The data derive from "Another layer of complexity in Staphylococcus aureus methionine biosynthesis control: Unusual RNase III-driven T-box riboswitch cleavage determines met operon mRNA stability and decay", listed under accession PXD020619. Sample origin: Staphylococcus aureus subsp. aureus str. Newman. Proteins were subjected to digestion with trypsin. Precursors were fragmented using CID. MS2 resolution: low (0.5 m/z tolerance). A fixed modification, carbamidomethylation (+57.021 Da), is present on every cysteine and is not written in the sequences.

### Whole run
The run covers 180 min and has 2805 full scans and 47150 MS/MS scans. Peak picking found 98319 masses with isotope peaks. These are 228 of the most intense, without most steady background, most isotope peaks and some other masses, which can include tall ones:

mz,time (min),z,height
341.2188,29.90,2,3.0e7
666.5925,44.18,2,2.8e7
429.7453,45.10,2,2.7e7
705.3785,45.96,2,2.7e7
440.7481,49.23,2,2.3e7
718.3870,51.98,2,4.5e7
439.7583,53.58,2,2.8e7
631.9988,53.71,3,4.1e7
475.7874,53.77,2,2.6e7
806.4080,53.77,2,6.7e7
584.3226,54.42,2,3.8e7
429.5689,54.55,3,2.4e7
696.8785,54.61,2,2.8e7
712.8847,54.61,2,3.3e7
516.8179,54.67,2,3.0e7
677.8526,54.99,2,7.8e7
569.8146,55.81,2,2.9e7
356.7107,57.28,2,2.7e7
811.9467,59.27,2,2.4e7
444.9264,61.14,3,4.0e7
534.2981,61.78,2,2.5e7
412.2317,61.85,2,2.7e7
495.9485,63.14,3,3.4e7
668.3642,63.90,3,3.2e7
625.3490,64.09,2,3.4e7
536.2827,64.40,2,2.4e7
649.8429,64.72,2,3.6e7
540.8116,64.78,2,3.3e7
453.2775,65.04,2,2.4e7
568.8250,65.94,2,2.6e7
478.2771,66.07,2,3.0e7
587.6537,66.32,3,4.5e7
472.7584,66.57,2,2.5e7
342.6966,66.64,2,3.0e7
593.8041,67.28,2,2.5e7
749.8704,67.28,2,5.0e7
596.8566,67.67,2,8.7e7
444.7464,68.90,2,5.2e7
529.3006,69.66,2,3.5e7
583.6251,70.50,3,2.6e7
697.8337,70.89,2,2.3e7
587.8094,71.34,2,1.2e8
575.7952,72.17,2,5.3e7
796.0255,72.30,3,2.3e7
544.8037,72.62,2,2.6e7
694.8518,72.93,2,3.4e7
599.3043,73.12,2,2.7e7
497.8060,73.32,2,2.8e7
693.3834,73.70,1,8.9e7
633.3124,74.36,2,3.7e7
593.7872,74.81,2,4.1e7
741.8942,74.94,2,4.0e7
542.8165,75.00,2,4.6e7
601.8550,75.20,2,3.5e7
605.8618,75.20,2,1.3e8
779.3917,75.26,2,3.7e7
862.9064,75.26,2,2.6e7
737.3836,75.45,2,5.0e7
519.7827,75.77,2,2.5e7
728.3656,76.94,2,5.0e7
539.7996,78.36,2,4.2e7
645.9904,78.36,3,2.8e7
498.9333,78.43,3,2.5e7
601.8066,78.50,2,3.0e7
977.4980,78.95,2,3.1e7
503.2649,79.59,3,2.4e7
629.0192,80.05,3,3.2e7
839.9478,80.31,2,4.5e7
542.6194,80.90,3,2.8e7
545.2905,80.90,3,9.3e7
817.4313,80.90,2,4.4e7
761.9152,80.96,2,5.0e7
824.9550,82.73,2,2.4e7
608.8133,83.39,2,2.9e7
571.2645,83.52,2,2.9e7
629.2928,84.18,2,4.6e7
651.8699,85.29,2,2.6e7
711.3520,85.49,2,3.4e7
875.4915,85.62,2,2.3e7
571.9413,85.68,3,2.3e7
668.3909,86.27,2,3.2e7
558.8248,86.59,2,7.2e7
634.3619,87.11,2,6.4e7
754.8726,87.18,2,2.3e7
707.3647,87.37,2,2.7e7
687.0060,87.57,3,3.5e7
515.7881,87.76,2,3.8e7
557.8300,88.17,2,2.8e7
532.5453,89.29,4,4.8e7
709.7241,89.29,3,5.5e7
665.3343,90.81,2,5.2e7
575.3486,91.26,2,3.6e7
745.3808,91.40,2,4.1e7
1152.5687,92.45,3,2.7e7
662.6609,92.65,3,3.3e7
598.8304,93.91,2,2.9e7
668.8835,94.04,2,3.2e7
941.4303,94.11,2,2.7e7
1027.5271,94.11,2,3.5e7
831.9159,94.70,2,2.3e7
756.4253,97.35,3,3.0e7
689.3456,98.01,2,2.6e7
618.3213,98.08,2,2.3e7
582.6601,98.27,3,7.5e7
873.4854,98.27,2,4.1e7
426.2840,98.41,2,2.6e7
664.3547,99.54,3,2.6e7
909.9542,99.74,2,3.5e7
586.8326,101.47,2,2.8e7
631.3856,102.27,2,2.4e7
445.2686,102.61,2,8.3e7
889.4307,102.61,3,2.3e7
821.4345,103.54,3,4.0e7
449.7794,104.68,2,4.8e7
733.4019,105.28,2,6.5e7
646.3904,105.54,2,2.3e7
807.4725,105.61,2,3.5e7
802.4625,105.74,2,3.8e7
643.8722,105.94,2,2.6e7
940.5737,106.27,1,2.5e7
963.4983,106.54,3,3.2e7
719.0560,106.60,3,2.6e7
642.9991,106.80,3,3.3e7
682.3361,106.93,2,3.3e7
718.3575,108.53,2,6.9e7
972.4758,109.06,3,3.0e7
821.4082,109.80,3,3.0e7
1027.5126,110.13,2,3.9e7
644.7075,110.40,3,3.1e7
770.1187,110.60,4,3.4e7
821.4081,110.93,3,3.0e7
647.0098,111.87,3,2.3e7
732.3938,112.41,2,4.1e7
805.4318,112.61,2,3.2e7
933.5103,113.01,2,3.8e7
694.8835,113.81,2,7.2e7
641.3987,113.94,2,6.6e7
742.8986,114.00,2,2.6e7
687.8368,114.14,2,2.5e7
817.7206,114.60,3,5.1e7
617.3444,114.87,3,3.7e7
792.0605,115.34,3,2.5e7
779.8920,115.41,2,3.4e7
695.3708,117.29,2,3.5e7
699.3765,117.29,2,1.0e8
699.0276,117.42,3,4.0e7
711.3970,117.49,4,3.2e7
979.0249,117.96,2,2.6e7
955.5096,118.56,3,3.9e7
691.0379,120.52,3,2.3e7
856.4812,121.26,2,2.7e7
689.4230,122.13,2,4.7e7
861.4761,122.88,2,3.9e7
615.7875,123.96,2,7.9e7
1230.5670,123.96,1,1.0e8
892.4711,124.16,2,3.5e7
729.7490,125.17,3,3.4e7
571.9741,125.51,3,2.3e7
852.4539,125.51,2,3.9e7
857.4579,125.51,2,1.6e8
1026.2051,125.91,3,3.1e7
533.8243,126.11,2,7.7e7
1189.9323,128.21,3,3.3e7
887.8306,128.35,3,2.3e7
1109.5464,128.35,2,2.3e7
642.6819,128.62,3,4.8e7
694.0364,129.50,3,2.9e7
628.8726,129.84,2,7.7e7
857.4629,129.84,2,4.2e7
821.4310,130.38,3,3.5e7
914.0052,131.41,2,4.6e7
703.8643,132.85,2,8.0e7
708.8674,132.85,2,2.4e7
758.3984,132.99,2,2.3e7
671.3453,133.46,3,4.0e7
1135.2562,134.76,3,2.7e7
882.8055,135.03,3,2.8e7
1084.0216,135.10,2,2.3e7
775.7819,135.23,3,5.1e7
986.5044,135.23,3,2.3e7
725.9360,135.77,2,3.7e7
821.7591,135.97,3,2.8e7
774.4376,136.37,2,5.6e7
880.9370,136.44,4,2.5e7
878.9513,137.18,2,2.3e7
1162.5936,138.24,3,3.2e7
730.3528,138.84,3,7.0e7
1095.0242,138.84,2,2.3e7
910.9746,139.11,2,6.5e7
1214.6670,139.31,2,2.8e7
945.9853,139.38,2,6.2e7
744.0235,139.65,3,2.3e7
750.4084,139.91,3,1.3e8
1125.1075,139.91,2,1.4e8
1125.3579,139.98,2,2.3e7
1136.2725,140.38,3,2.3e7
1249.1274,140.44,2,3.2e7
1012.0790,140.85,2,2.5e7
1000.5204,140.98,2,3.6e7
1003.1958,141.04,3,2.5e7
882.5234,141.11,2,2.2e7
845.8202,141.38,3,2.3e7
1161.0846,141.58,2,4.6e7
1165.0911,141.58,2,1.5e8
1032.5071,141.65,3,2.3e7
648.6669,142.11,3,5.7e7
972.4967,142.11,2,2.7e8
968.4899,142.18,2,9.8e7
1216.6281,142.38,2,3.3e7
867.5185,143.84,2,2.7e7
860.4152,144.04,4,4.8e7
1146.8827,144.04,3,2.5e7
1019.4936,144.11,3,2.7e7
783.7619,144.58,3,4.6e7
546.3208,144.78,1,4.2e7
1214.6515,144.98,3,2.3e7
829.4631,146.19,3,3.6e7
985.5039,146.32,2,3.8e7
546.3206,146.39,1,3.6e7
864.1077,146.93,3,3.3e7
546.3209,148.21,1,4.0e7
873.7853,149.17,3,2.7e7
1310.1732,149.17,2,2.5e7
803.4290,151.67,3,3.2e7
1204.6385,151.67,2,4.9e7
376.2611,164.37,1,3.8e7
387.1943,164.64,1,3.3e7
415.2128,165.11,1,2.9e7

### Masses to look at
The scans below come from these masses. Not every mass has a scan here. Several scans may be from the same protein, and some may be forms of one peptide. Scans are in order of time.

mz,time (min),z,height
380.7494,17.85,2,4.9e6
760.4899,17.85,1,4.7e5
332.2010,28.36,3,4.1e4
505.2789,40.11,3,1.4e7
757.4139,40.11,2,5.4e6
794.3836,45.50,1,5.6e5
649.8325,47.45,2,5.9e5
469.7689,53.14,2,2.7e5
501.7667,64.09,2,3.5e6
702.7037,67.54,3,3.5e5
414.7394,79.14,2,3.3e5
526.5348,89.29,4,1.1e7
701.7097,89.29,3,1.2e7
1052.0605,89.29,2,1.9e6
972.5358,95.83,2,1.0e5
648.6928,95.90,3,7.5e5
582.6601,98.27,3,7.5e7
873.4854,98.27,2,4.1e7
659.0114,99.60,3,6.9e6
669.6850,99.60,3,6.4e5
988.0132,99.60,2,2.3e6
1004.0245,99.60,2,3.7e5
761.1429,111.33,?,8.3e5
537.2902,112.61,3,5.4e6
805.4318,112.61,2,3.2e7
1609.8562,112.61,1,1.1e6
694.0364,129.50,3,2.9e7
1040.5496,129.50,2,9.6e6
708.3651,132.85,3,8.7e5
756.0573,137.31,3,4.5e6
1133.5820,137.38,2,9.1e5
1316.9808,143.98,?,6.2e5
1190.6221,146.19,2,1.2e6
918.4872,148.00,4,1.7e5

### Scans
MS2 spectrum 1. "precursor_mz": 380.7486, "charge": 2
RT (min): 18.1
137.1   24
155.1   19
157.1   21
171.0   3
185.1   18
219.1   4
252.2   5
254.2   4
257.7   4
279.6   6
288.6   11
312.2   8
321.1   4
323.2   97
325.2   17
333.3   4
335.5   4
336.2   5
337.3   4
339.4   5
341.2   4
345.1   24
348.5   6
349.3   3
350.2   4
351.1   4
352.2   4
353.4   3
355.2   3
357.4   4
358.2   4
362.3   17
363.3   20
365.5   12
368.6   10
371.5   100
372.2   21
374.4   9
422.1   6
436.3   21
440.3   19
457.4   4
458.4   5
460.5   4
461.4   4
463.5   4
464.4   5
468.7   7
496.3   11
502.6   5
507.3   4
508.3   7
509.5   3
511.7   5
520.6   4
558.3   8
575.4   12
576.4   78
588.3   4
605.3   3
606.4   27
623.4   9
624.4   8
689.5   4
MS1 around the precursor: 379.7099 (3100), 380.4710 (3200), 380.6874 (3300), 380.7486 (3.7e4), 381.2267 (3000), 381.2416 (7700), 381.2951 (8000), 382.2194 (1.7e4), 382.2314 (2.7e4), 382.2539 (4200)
Matched peaks: 155.1 is y1 +K[Label:13C(6)15N(2)], 254.2 is y2 +V, 325.2 is y3 +A, 440.3 is y4 +D, 576.4 is y5 +K[Label:13C(6)15N(2)], 689.5 is y6 +L, 345.1 is y6^2, 185.1 is b2 +AL, 436.3 is b4 +K[Label:13C(6)15N(2)]D, 507.3 is b5 +A, 606.4 is b6 +V, 137.1 is y1-18, 588.3 is b6-18, 157.1 is a2, 371.5 is p-18^2
Peptide: ALK[Label:13C(6)15N(2)]DAVK[Label:13C(6)15N(2)]
Assignment confidence: 0.99
From: DNA-binding protein HU (hup, Q99U17)

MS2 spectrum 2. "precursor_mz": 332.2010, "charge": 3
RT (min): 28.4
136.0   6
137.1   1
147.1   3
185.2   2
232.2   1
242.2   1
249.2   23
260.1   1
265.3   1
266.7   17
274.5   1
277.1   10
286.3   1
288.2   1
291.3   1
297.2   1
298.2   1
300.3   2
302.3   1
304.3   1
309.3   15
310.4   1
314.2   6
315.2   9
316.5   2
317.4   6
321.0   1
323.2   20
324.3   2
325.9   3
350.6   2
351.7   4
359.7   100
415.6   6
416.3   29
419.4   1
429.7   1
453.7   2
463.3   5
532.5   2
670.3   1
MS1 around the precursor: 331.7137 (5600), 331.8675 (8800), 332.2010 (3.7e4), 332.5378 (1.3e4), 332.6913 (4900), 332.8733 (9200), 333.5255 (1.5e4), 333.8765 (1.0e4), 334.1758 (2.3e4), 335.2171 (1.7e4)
Matched peaks: 266.7 is y4^2, 359.7 is y6^2 +AD, 416.3 is y7^2 +I, 277.1 is b2 +YI, 463.3 is b4 +AD, 315.2 is y5-18^2, 249.2 is a2
Peptide: YIADIQK[Label:13C(6)15N(2)]K[Label:13C(6)15N(2)]
Assignment confidence: 0.99
From: Uncharacterized protein (NWMN_1450, A0A0H3K8C7)

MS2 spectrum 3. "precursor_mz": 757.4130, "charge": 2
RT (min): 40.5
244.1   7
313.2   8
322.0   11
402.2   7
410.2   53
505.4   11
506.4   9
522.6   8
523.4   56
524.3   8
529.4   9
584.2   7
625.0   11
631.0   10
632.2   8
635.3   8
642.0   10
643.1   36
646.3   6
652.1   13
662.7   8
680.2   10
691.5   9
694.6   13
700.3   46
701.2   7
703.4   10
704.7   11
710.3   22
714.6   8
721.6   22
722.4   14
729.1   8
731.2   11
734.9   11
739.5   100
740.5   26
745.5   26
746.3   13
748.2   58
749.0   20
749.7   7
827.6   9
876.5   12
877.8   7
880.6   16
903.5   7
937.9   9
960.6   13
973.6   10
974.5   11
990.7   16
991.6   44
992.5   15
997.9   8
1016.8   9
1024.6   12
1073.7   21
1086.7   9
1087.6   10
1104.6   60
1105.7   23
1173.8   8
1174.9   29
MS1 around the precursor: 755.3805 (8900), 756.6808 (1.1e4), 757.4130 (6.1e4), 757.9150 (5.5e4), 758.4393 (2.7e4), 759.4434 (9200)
Matched peaks: 313.2 is y3 +ASK[Label:13C(6)15N(2)], 410.2 is y4 +P, 523.4 is y5 +I, 880.6 is y8 +EID, 1073.7 is y10 +GK[Label:13C(6)15N(2)], 1174.9 is y11 +T, 652.1 is y12^2 +Q, 700.3 is y13^2 +P, 876.5 is b8, 991.6 is b9 +D, 1104.6 is b10 +I, 505.4 is y5-18, 643.1 is y12-18^2, 745.5 is b7-18, 973.6 is b9-18, 974.5 is b9-17, 1086.7 is b10-18, 1087.6 is b10-17, 748.2 is p-18^2, 524.3 is y5 M+1, 746.3 is b7-18 M+1, 992.5 is b9 M+1, 1105.7 is b10 M+1
Peptide: NPQTGK[Label:13C(6)15N(2)]EIDIPASK[Label:13C(6)15N(2)]
Assignment confidence: 0.99
From: DNA-binding protein HU (hup, Q99U17)

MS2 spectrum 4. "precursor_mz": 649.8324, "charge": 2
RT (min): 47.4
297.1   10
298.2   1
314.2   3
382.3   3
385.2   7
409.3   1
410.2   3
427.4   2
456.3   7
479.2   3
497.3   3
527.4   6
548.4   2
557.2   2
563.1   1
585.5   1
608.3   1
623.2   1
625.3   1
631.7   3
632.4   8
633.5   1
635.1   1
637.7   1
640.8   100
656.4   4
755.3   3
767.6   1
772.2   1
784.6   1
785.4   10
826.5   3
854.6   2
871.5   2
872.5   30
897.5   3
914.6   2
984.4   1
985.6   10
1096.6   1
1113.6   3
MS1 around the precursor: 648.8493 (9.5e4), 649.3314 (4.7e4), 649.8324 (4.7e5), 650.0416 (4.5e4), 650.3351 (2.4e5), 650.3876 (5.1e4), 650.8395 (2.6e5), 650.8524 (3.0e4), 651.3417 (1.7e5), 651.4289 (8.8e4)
Matched peaks: 385.2 is y3 +SIR[Label:13C(6)15N(4)], 456.3 is y4 +A, 527.4 is y5 +A, 656.4 is y6 +E, 785.4 is y7 +E, 872.5 is y8 +S, 985.6 is y9 +I, 1113.6 is y10 +Q, 314.2 is b3 +QGQ, 854.6 is y8-18, 297.1 is b3-17, 409.3 is b4-18, 410.2 is b4-17, 497.3 is b5-17, 625.3 is b6-18, 755.3 is b7-17, 826.5 is b8-17, 897.5 is b9-17, 640.8 is p-18^2
Peptide: QGQISEEAASIR[Label:13C(6)15N(4)]
Assignment confidence: 0.99
From: Uncharacterized protein SAV1409 (SAV1409, Q99U78)

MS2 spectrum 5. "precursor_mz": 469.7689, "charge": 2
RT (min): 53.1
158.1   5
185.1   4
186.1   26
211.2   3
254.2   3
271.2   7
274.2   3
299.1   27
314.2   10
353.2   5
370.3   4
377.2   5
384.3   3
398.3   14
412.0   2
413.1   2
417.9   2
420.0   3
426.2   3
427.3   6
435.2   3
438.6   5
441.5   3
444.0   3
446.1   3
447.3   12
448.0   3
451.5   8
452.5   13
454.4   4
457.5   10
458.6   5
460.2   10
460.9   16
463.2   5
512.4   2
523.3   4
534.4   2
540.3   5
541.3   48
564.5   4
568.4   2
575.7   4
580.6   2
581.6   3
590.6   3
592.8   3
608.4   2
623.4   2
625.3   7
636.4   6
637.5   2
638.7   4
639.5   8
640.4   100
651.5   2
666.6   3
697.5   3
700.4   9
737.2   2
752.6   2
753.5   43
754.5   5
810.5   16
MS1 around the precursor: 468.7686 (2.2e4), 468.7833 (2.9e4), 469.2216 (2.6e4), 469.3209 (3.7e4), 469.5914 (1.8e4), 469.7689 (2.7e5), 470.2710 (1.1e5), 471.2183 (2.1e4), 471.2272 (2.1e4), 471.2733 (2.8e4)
Matched peaks: 185.1 is y1 +R[Label:13C(6)15N(4)], 753.5 is y6, 810.5 is y7 +G, 186.1 is b2 +QG, 314.2 is b3 +Q, 427.3 is b4 +L, 540.3 is b5 +I, 754.5 is b7 +DV, 608.4 is y5-17, 523.3 is b5-17, 158.1 is a2, 460.9 is p-18^2
Peptide: QGQLIDVR[Label:13C(6)15N(4)]
Assignment confidence: 0.99
From: Uncharacterized protein (NWMN_0027, A0A0H3K610)

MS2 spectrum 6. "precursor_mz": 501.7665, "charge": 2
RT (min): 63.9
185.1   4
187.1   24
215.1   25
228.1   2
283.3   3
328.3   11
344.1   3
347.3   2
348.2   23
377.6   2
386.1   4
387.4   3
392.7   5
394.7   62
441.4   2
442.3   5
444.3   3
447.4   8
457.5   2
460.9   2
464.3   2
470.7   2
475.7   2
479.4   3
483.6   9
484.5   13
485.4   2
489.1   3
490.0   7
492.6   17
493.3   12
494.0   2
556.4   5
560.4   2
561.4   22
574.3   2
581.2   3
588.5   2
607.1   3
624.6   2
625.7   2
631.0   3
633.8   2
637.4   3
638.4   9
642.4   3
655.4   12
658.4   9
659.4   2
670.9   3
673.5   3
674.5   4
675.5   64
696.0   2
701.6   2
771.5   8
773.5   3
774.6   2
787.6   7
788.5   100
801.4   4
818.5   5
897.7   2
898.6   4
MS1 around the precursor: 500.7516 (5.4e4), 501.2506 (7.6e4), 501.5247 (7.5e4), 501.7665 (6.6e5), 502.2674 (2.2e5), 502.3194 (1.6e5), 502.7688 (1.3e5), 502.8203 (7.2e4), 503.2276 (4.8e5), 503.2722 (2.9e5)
Matched peaks: 185.1 is y1 +R[Label:13C(6)15N(4)], 348.2 is y2 +Y, 447.4 is y3 +V, 561.4 is y4 +N, 675.5 is y5 +N, 788.5 is y6 +L, 394.7 is y6^2, 444.3 is y7^2 +V, 215.1 is b2 +DV, 328.3 is b3 +L, 442.3 is b4 +N, 556.4 is b5 +N, 655.4 is b6 +V, 818.5 is b7 +Y, 658.4 is y5-17, 771.5 is y6-17, 637.4 is b6-18, 638.4 is b6-17, 801.4 is b7-17, 187.1 is a2, 492.6 is p-18^2, 659.4 is y5-17 M+1
Peptide: DVLNNVYR[Label:13C(6)15N(4)]
Assignment confidence: 0.99
From: UPF0297 protein NWMN_1518 (NWMN_1518, A6QHF8)

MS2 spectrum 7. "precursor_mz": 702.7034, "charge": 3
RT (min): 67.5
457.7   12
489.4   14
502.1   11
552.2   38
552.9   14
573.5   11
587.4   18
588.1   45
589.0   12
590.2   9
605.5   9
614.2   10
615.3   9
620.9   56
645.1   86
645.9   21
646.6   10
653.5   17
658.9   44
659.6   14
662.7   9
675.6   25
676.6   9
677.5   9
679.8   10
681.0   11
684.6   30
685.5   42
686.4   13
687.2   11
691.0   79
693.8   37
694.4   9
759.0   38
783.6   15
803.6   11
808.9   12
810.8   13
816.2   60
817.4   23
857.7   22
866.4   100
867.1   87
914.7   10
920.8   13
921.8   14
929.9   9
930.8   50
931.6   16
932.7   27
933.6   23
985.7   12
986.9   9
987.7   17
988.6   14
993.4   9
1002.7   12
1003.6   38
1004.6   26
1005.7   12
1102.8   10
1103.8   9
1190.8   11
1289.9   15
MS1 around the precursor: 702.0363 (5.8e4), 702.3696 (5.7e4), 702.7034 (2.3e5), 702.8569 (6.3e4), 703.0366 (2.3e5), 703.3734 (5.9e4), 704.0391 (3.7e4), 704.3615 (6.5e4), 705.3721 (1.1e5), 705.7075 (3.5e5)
Matched peaks: 489.4 is y4, 675.6 is y6 +AD, 803.6 is y7 +Q, 932.7 is y8 +E, 693.8 is y13^2, 552.2 is y10^2 or b10^2, 587.4 is y11^2 or b11^2, 914.7 is y8-18 or b8-18, 985.7 is b9-18 or y9-18, 1003.6 is b9 or y9, 1102.8 is y10 or b10, 676.6 is y6 M+1
Peptide: M[Oxidation]NKTDLVNAVAEQADLTKK isolated at M+1
Assignment confidence: 0.75
Alternatives: other 0.25
From: a variant or close relative of DNA-binding protein HU (hup, Q99U17), if the peptide is right

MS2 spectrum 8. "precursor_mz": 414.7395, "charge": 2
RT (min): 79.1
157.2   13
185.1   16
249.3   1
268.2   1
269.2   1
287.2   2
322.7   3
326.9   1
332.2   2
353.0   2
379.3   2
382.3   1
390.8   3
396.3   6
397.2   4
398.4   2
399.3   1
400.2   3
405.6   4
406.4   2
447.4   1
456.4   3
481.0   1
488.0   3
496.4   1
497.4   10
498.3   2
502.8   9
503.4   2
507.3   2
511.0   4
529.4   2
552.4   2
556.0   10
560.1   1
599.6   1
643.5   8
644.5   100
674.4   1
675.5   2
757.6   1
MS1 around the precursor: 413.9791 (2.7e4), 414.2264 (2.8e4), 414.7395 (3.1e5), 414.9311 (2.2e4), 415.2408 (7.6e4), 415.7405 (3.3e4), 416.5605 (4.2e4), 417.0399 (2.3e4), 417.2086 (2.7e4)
Matched peaks: 497.4 is y4, 644.5 is y5 +F, 322.7 is y5^2, 379.3 is y6^2 +L, 185.1 is b2 +AL, 157.2 is a2, 498.3 is y4 M+1
Peptide: ALFDLNK[Label:13C(6)15N(2)]
Assignment confidence: 0.99
From: Uncharacterized protein SAV1409 (SAV1409, Q99U78)

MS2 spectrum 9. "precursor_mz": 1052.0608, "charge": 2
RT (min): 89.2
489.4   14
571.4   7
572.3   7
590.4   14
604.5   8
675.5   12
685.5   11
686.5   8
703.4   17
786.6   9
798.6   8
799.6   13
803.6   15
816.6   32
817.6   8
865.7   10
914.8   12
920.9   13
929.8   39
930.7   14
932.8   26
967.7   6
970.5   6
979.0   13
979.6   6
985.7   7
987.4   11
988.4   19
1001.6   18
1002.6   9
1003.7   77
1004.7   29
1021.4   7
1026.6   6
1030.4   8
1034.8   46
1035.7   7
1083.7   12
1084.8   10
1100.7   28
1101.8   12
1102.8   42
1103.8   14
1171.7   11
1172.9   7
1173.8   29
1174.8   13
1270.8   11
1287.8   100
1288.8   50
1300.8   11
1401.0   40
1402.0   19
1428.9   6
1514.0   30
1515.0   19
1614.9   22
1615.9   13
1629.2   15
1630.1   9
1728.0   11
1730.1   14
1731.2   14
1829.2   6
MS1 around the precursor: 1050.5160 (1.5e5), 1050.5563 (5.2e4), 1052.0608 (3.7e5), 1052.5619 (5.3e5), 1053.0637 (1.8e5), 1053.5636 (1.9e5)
Matched peaks: 489.4 is y4, 604.5 is y5 +D, 675.5 is y6 +A, 803.6 is y7 +Q, 932.8 is y8 +E, 1003.7 is y9 +A, 1102.8 is y10 +V, 1173.8 is y11 +A, 1287.8 is y12 +N, 1401.0 is y13 +I, 1514.0 is y14 +L, 1629.2 is y15 +D, 1730.1 is y16 +T, 865.7 is y16^2, 929.8 is y17^2 +K, 590.4 is b5, 703.4 is b6 +L, 816.6 is b7 +I, 1001.6 is b9 +NA, 1100.7 is b10 +V, 1171.7 is b11 +A, 1300.8 is b12 +E, 1428.9 is b13 +Q, 1614.9 is b15 +AD, 1728.0 is b16 +L, 1829.2 is b17 +T, 786.6 is y7-17, 985.7 is y9-18, 1270.8 is y12-17, 920.9 is y17-18^2, 685.5 is b6-18, 798.6 is b7-18, 799.6 is b7-17, 1083.7 is b10-17, 817.6 is b7 M+1, 1002.6 is b9 M+1, 1004.7 is y9 M+1, 1101.8 is b10 M+1, 1103.8 is y10 M+1, 1172.9 is b11 M+1, 1174.8 is y11 M+1, 1288.8 is y12 M+1, 1402.0 is y13 M+1, 1515.0 is y14 M+1, 1615.9 is b15 M+1, 1630.1 is y15 M+1, 1731.2 is y16 M+1
Peptide: MNKTDLINAVAEQADLTKK
Assignment confidence: 0.99
From: DNA-binding protein HU (hup, Q99U17)

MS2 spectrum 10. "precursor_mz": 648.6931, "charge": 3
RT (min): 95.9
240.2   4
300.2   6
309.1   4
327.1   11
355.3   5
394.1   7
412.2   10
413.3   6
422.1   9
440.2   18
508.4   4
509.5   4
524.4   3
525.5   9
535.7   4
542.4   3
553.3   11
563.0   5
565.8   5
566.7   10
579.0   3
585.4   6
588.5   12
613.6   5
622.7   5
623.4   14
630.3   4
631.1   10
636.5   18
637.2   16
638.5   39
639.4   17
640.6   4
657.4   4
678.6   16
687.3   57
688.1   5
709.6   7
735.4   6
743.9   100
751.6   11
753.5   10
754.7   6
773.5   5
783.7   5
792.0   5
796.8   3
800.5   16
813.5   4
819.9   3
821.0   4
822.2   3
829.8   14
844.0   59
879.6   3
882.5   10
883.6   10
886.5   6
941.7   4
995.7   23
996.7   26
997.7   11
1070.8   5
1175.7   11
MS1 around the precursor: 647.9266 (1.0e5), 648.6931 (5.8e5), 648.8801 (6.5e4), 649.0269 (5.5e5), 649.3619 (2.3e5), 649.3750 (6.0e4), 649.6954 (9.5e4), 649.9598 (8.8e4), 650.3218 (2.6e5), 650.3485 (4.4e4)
Matched peaks: 509.5 is y4, 638.5 is y5 +E, 751.6 is y6 +I, 879.6 is y7 +Q, 508.4 is y8^2 +K[Label:13C(6)15N(2)], 565.8 is y9^2 +D, 623.4 is y10^2 +D, 687.3 is y11^2 +Q, 743.9 is y12^2 +L, 800.5 is y13^2 +L, 844.0 is y14^2 +S, 240.2 is b2-18, 327.1 is b3-18, 553.3 is b5-18, 588.5 is b10-18^2, 440.2 is b4-18 or y7^2, 639.4 is y5 M+1
Peptide: EQSLLQDDK[Label:13C(6)15N(2)]QIEQIIK[Label:13C(6)15N(2)]
Assignment confidence: 0.99
From: Uncharacterized protein SAV1409 (SAV1409, Q99U78)

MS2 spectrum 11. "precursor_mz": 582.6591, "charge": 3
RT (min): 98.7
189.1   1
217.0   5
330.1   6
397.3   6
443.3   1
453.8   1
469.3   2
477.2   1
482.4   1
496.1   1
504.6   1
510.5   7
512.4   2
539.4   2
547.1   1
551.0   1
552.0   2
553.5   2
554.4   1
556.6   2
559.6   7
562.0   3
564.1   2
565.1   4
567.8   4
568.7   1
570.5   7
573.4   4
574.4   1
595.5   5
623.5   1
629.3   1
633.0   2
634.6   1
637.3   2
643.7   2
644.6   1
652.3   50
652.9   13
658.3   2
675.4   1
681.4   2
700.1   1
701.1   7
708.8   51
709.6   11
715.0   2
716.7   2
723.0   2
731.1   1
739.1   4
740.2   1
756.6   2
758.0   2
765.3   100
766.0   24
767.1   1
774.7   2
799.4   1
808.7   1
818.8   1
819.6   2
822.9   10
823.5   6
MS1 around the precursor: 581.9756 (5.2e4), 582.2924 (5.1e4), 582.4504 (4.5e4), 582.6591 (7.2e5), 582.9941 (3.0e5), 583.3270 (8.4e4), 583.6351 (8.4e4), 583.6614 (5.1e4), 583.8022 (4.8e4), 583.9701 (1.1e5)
Matched peaks: 510.5 is y9^2, 595.5 is y11^2 +AV, 652.3 is y12^2 +N, 708.8 is y13^2 +I, 765.3 is y14^2 +L, 822.9 is y15^2 +D, 217.0 is b2 +TD, 330.1 is b3 +L, 564.1 is b11^2
Peptide: TDLINAVAEQADLTK[Label:13C(6)15N(2)]K[Label:13C(6)15N(2)]
Assignment confidence: 0.99
From: DNA-binding protein HU (hup, Q99U17)

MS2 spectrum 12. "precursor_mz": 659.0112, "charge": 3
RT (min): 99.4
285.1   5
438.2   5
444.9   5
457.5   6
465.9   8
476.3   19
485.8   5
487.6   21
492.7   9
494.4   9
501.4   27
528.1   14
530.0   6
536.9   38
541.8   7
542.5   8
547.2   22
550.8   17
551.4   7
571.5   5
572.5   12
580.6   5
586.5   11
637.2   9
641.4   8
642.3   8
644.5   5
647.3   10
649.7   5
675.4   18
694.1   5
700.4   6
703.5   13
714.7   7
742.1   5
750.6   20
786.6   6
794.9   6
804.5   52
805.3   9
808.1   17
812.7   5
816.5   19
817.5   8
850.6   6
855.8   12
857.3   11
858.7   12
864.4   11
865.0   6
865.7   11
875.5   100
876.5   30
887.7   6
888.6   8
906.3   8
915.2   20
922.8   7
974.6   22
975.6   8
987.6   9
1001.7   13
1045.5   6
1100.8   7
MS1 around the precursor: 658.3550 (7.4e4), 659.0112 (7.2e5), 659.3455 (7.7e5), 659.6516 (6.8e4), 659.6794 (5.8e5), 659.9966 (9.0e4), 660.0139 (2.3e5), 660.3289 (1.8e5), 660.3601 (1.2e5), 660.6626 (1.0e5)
Relative to scan 9, this peptide measures about 128.10 Da lighter. Shared peaks include scan 9's b6, b7 and b9. Shifted by that mass: that scan's y5 to 476.3 (y4 here), y7 to 675.4 (y6 here), y8 to 804.5 (y7 here), y9 to 875.5 (y8 here), y10 to 974.6 (y9 here).
Matched peaks: 476.3 is y4, 675.4 is y6 +QA, 804.5 is y7 +E, 875.5 is y8 +A, 974.6 is y9 +V, 1045.5 is y10 +A, 580.6 is y11^2 +N, 637.2 is y12^2 +I, 865.7 is y16^2, 922.8 is y17^2 +N, 703.5 is b6, 816.5 is b7 +I, 465.9 is b8^2 +N, 1001.7 is b9 +A, 501.4 is b9^2, 550.8 is b10^2 +V, 586.5 is b11^2 +A, 750.6 is b14^2 +EQA, 808.1 is b15^2 +D, 915.2 is b17^2 +LT, 786.6 is y7-18, 805.3 is y7 M+1, 817.5 is b7 M+1, 876.5 is y8 M+1, 975.6 is y9 M+1
Peptide: MNKTDLINAVAEQADLTK
Assignment confidence: 0.99
From: DNA-binding protein HU (hup, Q99U17)

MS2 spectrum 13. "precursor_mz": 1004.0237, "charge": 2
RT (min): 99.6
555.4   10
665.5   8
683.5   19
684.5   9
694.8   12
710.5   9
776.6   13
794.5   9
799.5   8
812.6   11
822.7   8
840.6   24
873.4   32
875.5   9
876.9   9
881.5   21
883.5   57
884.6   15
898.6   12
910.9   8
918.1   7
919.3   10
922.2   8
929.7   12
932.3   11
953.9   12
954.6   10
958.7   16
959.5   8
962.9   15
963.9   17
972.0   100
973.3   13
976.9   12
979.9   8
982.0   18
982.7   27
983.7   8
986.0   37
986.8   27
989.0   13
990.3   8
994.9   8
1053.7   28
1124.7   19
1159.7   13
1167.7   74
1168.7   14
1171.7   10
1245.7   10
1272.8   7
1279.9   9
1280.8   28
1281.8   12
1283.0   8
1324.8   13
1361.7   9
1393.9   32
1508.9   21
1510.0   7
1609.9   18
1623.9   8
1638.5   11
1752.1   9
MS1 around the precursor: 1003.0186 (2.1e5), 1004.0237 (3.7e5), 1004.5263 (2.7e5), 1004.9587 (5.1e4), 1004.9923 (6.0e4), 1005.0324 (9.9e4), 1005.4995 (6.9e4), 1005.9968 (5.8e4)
Matched peaks: 555.4 is y5, 683.5 is y6 +Q, 883.5 is y8 +AE, 982.7 is y9 +V, 1053.7 is y10 +A, 1167.7 is y11 +N, 1280.8 is y12 +I, 1393.9 is y13 +L, 1508.9 is y14 +D, 1609.9 is y15 +T, 873.4 is y16^2 +K[Label:13C(6)15N(2)], 840.6 is b7, 954.6 is b8 +N, 1124.7 is b10 +AV, 1324.8 is b12 +AE, 1752.1 is b16, 665.5 is y6-18, 794.5 is y7-18, 710.5 is b6-17, 918.1 is b17-18^2, 812.6 is y7 or a7, 684.5 is y6 M+1, 884.6 is y8 M+1, 983.7 is y9 M+1, 1168.7 is y11 M+1, 1281.8 is y12 M+1, 1510.0 is y14 M+1
Peptide: M[Oxidation]NK[Label:13C(6)15N(2)]TDLINAVAEQADLTK[Label:13C(6)15N(2)]
Assignment confidence: 0.99
From: DNA-binding protein HU (hup, Q99U17)

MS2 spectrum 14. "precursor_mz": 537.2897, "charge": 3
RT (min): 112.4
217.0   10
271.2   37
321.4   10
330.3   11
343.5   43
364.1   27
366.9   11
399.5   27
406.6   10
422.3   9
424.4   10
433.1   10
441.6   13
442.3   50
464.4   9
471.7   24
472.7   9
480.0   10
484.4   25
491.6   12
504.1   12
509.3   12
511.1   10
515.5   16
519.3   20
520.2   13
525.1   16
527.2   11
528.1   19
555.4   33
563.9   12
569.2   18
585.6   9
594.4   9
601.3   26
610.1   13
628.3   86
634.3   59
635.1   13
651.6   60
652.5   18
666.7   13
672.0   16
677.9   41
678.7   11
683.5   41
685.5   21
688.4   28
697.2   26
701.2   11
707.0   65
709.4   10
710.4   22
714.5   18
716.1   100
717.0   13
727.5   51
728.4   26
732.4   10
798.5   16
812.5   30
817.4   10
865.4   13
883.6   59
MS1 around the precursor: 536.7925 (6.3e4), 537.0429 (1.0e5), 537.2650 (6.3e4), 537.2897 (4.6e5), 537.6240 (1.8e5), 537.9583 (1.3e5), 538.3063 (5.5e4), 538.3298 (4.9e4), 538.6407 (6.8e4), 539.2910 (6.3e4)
Relative to scan 11, the neutral mass is about 136.11 Da lighter. The peaks in common include scan 11's b2, b3 and b11^2. Moved by the same mass, divided by the ion's charge: scan 11's y9^2 to 442.3 (y8^2 here).
Matched peaks: 484.4 is y4, 555.4 is y5 +A, 683.5 is y6 +Q, 812.5 is y7 +E, 883.6 is y8 +A, 442.3 is y8^2, 217.0 is b2 +TD, 330.3 is b3 +L, 628.3 is b6 +INA, 727.5 is b7 +V, 798.5 is b8 +A, 464.4 is b9^2 +E, 563.9 is b11^2 +QA, 677.9 is b13^2 +DL, 709.4 is b7-18
Peptide: TDLINAVAEQADLTK[Label:13C(6)15N(2)]
Assignment confidence: 0.99
From: DNA-binding protein HU (hup, Q99U17)

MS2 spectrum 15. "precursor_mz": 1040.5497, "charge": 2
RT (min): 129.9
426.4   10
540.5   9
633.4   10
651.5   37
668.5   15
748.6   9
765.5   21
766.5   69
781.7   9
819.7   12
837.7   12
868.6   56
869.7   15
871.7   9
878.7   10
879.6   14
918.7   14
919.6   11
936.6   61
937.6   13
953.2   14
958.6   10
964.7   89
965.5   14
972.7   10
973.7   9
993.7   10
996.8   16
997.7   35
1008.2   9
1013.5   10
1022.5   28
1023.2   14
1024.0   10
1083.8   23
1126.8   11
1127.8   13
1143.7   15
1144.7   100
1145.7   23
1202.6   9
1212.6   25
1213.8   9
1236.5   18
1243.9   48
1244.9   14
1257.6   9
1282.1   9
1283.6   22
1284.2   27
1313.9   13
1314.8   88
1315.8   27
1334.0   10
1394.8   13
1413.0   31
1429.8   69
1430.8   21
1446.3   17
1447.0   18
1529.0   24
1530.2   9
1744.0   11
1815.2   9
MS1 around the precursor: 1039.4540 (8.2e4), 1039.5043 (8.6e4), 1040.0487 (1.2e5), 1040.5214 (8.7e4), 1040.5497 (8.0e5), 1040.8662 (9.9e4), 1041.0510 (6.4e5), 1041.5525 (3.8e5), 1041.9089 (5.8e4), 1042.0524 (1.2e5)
Matched peaks: 426.4 is y4, 540.5 is y5 +N, 668.5 is y6 +Q, 781.7 is y7 +I, 868.6 is y8 +S, 997.7 is y9 +E, 1144.7 is y10 +F, 1243.9 is y11 +V, 1314.8 is y12 +A, 1429.8 is y13 +D, 1529.0 is y14 +V, 1744.0 is y17 +GSA, 1815.2 is y18 +A, 972.7 is y19^2 +E, 651.5 is b7, 766.5 is b8 +D, 837.7 is b9 +A, 936.6 is b10 +V, 1083.8 is b11 +F, 1413.0 is b14 +ESI, 871.7 is b17^2 +QNS, 633.4 is b7-18, 748.6 is b8-18, 918.7 is b10-18, 1394.8 is b14-18, 869.7 is y8 M+1, 937.6 is b10 M+1, 1145.7 is y10 M+1, 1244.9 is y11 M+1, 1315.8 is y12 M+1, 1430.8 is y13 M+1, 1530.2 is y14 M+1
Peptide: K[Label:13C(6)15N(2)]EAGSAVDAVFESIQNSLAK[Label:13C(6)15N(2)]
Assignment confidence: 0.99
From: DNA-binding protein HU (hup, Q99U17)

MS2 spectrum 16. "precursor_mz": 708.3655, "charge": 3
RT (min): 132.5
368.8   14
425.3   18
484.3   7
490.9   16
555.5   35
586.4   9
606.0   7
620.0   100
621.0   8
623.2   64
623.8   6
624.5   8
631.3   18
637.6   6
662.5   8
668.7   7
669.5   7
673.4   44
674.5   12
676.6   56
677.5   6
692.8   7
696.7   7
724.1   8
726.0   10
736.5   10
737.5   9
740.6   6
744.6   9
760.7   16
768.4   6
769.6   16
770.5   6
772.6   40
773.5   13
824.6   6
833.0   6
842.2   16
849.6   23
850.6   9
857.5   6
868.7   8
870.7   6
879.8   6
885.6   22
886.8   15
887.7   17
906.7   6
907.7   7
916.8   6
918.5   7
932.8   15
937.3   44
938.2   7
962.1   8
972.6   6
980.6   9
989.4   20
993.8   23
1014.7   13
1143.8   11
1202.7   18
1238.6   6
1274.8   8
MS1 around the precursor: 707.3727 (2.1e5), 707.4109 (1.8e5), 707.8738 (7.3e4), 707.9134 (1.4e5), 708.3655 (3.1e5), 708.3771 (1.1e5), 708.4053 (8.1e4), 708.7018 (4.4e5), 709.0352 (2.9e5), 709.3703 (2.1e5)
Matched peaks: 586.4 is y4, 673.4 is y5 +S, 772.6 is y6 +V, 885.6 is y7 +L, 1014.7 is y8 +E, 1143.8 is y9 +E, 1274.8 is y10 +M, 879.8 is y14^2, 937.3 is y15^2 +D, 993.8 is y16^2 +I, 736.5 is b6, 368.8 is b6^2, 849.6 is b7 +I, 425.3 is b7^2, 980.6 is b8 +M, 490.9 is b8^2, 555.5 is b9^2 +E, 1238.6 is b10 +E, 620.0 is b10^2, 676.6 is b11^2 +L, 726.0 is b12^2 +V, 769.6 is b13^2 +S, 932.8 is b15^2 +YY, 989.4 is b16^2 +L, 870.7 is y14-18^2, 760.7 is b13-18^2, 842.2 is b14-18^2, 674.5 is y5 M+1, 773.5 is y6 M+1, 850.6 is b7 M+1
Peptide: HIDRDVIMEELVSYYLK
Assignment confidence: 0.99
From: UPF0297 protein NWMN_1518 (NWMN_1518, A6QHF8)

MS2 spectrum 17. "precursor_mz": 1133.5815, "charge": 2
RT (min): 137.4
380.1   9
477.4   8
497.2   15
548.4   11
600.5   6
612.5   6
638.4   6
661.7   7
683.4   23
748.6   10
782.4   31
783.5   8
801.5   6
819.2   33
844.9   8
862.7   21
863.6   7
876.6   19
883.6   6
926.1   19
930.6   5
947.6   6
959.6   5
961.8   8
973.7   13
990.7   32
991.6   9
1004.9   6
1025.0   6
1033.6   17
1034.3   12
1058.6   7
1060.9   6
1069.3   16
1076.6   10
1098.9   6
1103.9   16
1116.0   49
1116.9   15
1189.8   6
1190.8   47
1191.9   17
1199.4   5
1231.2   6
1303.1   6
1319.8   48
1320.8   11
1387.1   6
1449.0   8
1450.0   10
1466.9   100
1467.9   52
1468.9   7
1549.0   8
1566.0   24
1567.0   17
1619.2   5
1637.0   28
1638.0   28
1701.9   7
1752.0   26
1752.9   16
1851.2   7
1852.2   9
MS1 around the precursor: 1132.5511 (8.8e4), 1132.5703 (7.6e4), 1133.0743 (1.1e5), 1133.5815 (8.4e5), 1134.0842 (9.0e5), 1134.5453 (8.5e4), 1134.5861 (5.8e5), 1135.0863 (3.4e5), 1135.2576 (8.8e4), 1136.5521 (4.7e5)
Matched peaks: 477.4 is y4, 548.4 is y5 +A, 661.7 is y6 +L, 748.6 is y7 +S, 862.7 is y8 +N, 990.7 is y9 +Q, 1103.9 is y10 +I, 1190.8 is y11 +S, 1319.8 is y12 +E, 1466.9 is y13 +F, 1566.0 is y14 +V, 1637.0 is y15 +A, 819.2 is y15^2, 1752.0 is y16 +D, 876.6 is y16^2, 1851.2 is y17 +V, 926.1 is y17^2, 961.8 is y18^2 +A, 1033.6 is y20^2 +GS, 1069.3 is y21^2 +A, 947.6 is b10, 1076.6 is b11 +E, 973.7 is y9-17, 1449.0 is y13-18, 1549.0 is y14-17, 612.5 is b7-18, 683.4 is b8-18, 782.4 is b9-18, 930.6 is b10-17, 1058.6 is b11-18, 1701.9 is b17-17, 783.5 is b9-18 M+1, 863.6 is y8 M+1, 991.6 is y9 M+1, 1191.9 is y11 M+1, 1320.8 is y12 M+1, 1467.9 is y13 M+1, 1567.0 is y14 M+1, 1638.0 is y15 M+1, 1752.9 is y16 M+1, 1852.2 is y17 M+1
Peptide: EAGSAVDAVFESIQNSLAK[Label:13C(6)15N(2)]GEK[Label:13C(6)15N(2)]
Assignment confidence: 0.99
From: DNA-binding protein HU (hup, Q99U17)

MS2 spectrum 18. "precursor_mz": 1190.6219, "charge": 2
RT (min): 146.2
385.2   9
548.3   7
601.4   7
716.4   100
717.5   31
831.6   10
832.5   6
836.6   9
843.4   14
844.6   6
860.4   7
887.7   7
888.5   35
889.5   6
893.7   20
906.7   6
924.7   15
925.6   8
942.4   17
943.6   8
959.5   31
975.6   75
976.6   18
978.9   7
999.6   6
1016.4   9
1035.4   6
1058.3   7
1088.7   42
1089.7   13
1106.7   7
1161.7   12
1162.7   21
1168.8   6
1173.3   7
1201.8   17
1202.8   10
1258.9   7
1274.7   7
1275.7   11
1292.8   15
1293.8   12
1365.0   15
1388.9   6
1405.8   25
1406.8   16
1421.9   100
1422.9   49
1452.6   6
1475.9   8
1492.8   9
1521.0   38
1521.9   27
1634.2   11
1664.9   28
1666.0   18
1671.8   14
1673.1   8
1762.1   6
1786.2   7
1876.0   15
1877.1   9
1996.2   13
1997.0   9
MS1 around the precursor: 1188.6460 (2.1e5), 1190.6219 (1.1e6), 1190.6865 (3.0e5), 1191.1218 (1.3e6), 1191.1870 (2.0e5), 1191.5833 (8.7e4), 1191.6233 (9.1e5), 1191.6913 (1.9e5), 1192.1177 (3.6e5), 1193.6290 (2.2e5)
Matched peaks: 385.2 is y3 +IPR, 548.3 is y4 +Y, 716.4 is y6 +PA, 831.6 is y7 +D, 888.5 is y8 +G, 975.6 is y9 +S, 1088.7 is y10 +L, 1201.8 is y11 +L, 1365.0 is y12 +Y, 1421.9 is y13 +G, 1521.0 is y14 +V, 1762.1 is y16 +QI, 1876.0 is y17 +N, 860.4 is b8, 959.5 is b9 +V, 1016.4 is b10 +G, 1292.8 is b12 +YL, 1405.8 is b13 +L, 1492.8 is b14 +S, 1664.9 is b16 +GD, 1996.2 is b19 +PAY, 843.4 is b8-17, 999.6 is b10-17, 1161.7 is b11-18, 1274.7 is b12-18, 1275.7 is b12-17, 1388.9 is b13-17, 717.5 is y6 M+1, 844.6 is b8-17 M+1, 889.5 is y8 M+1, 976.6 is y9 M+1, 1089.7 is y10 M+1, 1202.8 is y11 M+1, 1293.8 is b12 M+1, 1406.8 is b13 M+1, 1422.9 is y13 M+1, 1521.9 is y14 M+1, 1666.0 is b16 M+1, 1877.1 is y17 M+1, 1997.0 is b19 M+1
Peptide: GYNAVNQIVGYLLSGDPAYIPR
Assignment confidence: 0.99
From: UPF0297 protein NWMN_1518 (NWMN_1518, A6QHF8)

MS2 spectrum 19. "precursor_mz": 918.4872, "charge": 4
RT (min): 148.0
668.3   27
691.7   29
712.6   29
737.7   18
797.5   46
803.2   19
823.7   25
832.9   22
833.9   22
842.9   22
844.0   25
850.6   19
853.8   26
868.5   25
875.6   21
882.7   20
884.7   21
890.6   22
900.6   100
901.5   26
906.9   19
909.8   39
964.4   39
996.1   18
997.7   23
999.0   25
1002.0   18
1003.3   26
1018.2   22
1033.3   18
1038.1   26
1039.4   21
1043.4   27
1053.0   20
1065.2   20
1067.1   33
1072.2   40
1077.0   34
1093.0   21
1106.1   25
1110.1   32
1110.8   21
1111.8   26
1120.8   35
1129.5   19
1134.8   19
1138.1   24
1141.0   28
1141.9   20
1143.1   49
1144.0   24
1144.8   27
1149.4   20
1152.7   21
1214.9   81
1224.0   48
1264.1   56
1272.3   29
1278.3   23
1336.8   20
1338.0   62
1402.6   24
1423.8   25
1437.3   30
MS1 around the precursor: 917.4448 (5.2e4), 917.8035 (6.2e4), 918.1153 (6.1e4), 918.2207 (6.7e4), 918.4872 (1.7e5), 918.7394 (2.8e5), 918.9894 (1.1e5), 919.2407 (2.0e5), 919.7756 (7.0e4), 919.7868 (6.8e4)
Relative to scan 15, the neutral mass is about 1590.83 Da heavier. Recurring here: that scan's y6, y8, y9 and y10.
Matched peaks: 668.3 is y6, 868.5 is y8 +SI, 997.7 is y9 +E, 1144.8 is y10 +F, 1437.3 is y27^2, 1077.0 is y31^3, 1072.2 is b21^2, 1214.9 is b24^2 +VDA, 1264.1 is b25^2 +V, 1338.0 is b26^2 +F, 1402.6 is b27^2 +E, 964.4 is b18^2 or b28^3
Peptide: TDLINAVAEQADLTK[Label:13C(6)15N(2)]K[Label:13C(6)15N(2)]EAGSAVDAVFESIQNSLAK[Label:13C(6)15N(2)]
Assignment confidence: 0.90
From: DNA-binding protein HU (hup, Q99U17)

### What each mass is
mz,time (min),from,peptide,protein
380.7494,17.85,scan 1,ALK[Label:13C(6)15N(2)]DAVK[Label:13C(6)15N(2)],hup
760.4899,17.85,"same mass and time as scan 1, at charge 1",ALK[Label:13C(6)15N(2)]DAVK[Label:13C(6)15N(2)],hup
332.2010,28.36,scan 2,YIADIQK[Label:13C(6)15N(2)]K[Label:13C(6)15N(2)],Uncharacterized protein (A0A0H3K8C7)
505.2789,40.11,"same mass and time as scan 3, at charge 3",NPQTGK[Label:13C(6)15N(2)]EIDIPASK[Label:13C(6)15N(2)],hup
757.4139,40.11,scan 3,NPQTGK[Label:13C(6)15N(2)]EIDIPASK[Label:13C(6)15N(2)],hup
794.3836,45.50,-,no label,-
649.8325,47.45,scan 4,QGQISEEAASIR[Label:13C(6)15N(4)],SAV1409
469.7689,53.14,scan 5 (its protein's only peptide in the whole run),QGQLIDVR[Label:13C(6)15N(4)],Uncharacterized protein (A0A0H3K610) (rests on one peptide)
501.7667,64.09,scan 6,DVLNNVYR[Label:13C(6)15N(4)],NWMN_1518
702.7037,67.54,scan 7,M[Oxidation]NKTDLVNAVAEQADLTKK isolated at M+1 (uncertain),"a variant or close relative of hup, if the peptide is right"
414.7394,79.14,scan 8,ALFDLNK[Label:13C(6)15N(2)],SAV1409
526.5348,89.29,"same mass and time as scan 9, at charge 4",MNKTDLINAVAEQADLTKK,hup
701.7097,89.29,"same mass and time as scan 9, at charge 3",MNKTDLINAVAEQADLTKK,hup
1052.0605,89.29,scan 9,MNKTDLINAVAEQADLTKK,hup
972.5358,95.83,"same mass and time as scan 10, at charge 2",EQSLLQDDK[Label:13C(6)15N(2)]QIEQIIK[Label:13C(6)15N(2)],SAV1409
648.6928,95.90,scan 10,EQSLLQDDK[Label:13C(6)15N(2)]QIEQIIK[Label:13C(6)15N(2)],SAV1409
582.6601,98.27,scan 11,TDLINAVAEQADLTK[Label:13C(6)15N(2)]K[Label:13C(6)15N(2)],hup
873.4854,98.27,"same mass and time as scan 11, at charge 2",TDLINAVAEQADLTK[Label:13C(6)15N(2)]K[Label:13C(6)15N(2)],hup
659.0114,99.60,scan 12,MNKTDLINAVAEQADLTK,hup
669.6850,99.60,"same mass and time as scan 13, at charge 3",M[Oxidation]NK[Label:13C(6)15N(2)]TDLINAVAEQADLTK[Label:13C(6)15N(2)],hup
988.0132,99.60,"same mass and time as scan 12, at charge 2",MNKTDLINAVAEQADLTK,hup
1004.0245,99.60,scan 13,M[Oxidation]NK[Label:13C(6)15N(2)]TDLINAVAEQADLTK[Label:13C(6)15N(2)],hup
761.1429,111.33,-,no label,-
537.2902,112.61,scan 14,TDLINAVAEQADLTK[Label:13C(6)15N(2)],hup
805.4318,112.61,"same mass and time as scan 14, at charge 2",TDLINAVAEQADLTK[Label:13C(6)15N(2)],hup
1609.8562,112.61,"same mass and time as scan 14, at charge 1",TDLINAVAEQADLTK[Label:13C(6)15N(2)],hup
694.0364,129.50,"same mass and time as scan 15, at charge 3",K[Label:13C(6)15N(2)]EAGSAVDAVFESIQNSLAK[Label:13C(6)15N(2)],hup
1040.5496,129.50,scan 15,K[Label:13C(6)15N(2)]EAGSAVDAVFESIQNSLAK[Label:13C(6)15N(2)],hup
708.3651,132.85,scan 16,HIDRDVIMEELVSYYLK,NWMN_1518
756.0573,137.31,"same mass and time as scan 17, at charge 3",EAGSAVDAVFESIQNSLAK[Label:13C(6)15N(2)]GEK[Label:13C(6)15N(2)],hup
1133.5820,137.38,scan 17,EAGSAVDAVFESIQNSLAK[Label:13C(6)15N(2)]GEK[Label:13C(6)15N(2)],hup
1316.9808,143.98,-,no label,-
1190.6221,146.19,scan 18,GYNAVNQIVGYLLSGDPAYIPR,NWMN_1518
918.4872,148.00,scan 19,TDLINAVAEQADLTK[Label:13C(6)15N(2)]K[Label:13C(6)15N(2)]EAGSAVDAVFESIQNSLAK[Label:13C(6)15N(2)],hup

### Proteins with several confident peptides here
- Scans 1, 3, 9, 11, 12, 13, 14, 15, 17 and 19: 9 peptides of DNA-binding protein HU (hup, Q99U17). These scans cover residues 1-41, 62-75 and 84-90 of its 90 residues. Scan 7 may belong here too.
- Scans 4, 8 and 10: 3 peptides of Uncharacterized protein SAV1409 (SAV1409, Q99U78). These scans cover residues 19-25, 183-198 and 209-220 of its 263 residues.
- Scans 6, 16 and 18: 3 peptides of UPF0297 protein NWMN_1518 (NWMN_1518, A6QHF8). These scans cover residues 22-29, 35-56 and 66-82 of its 86 residues.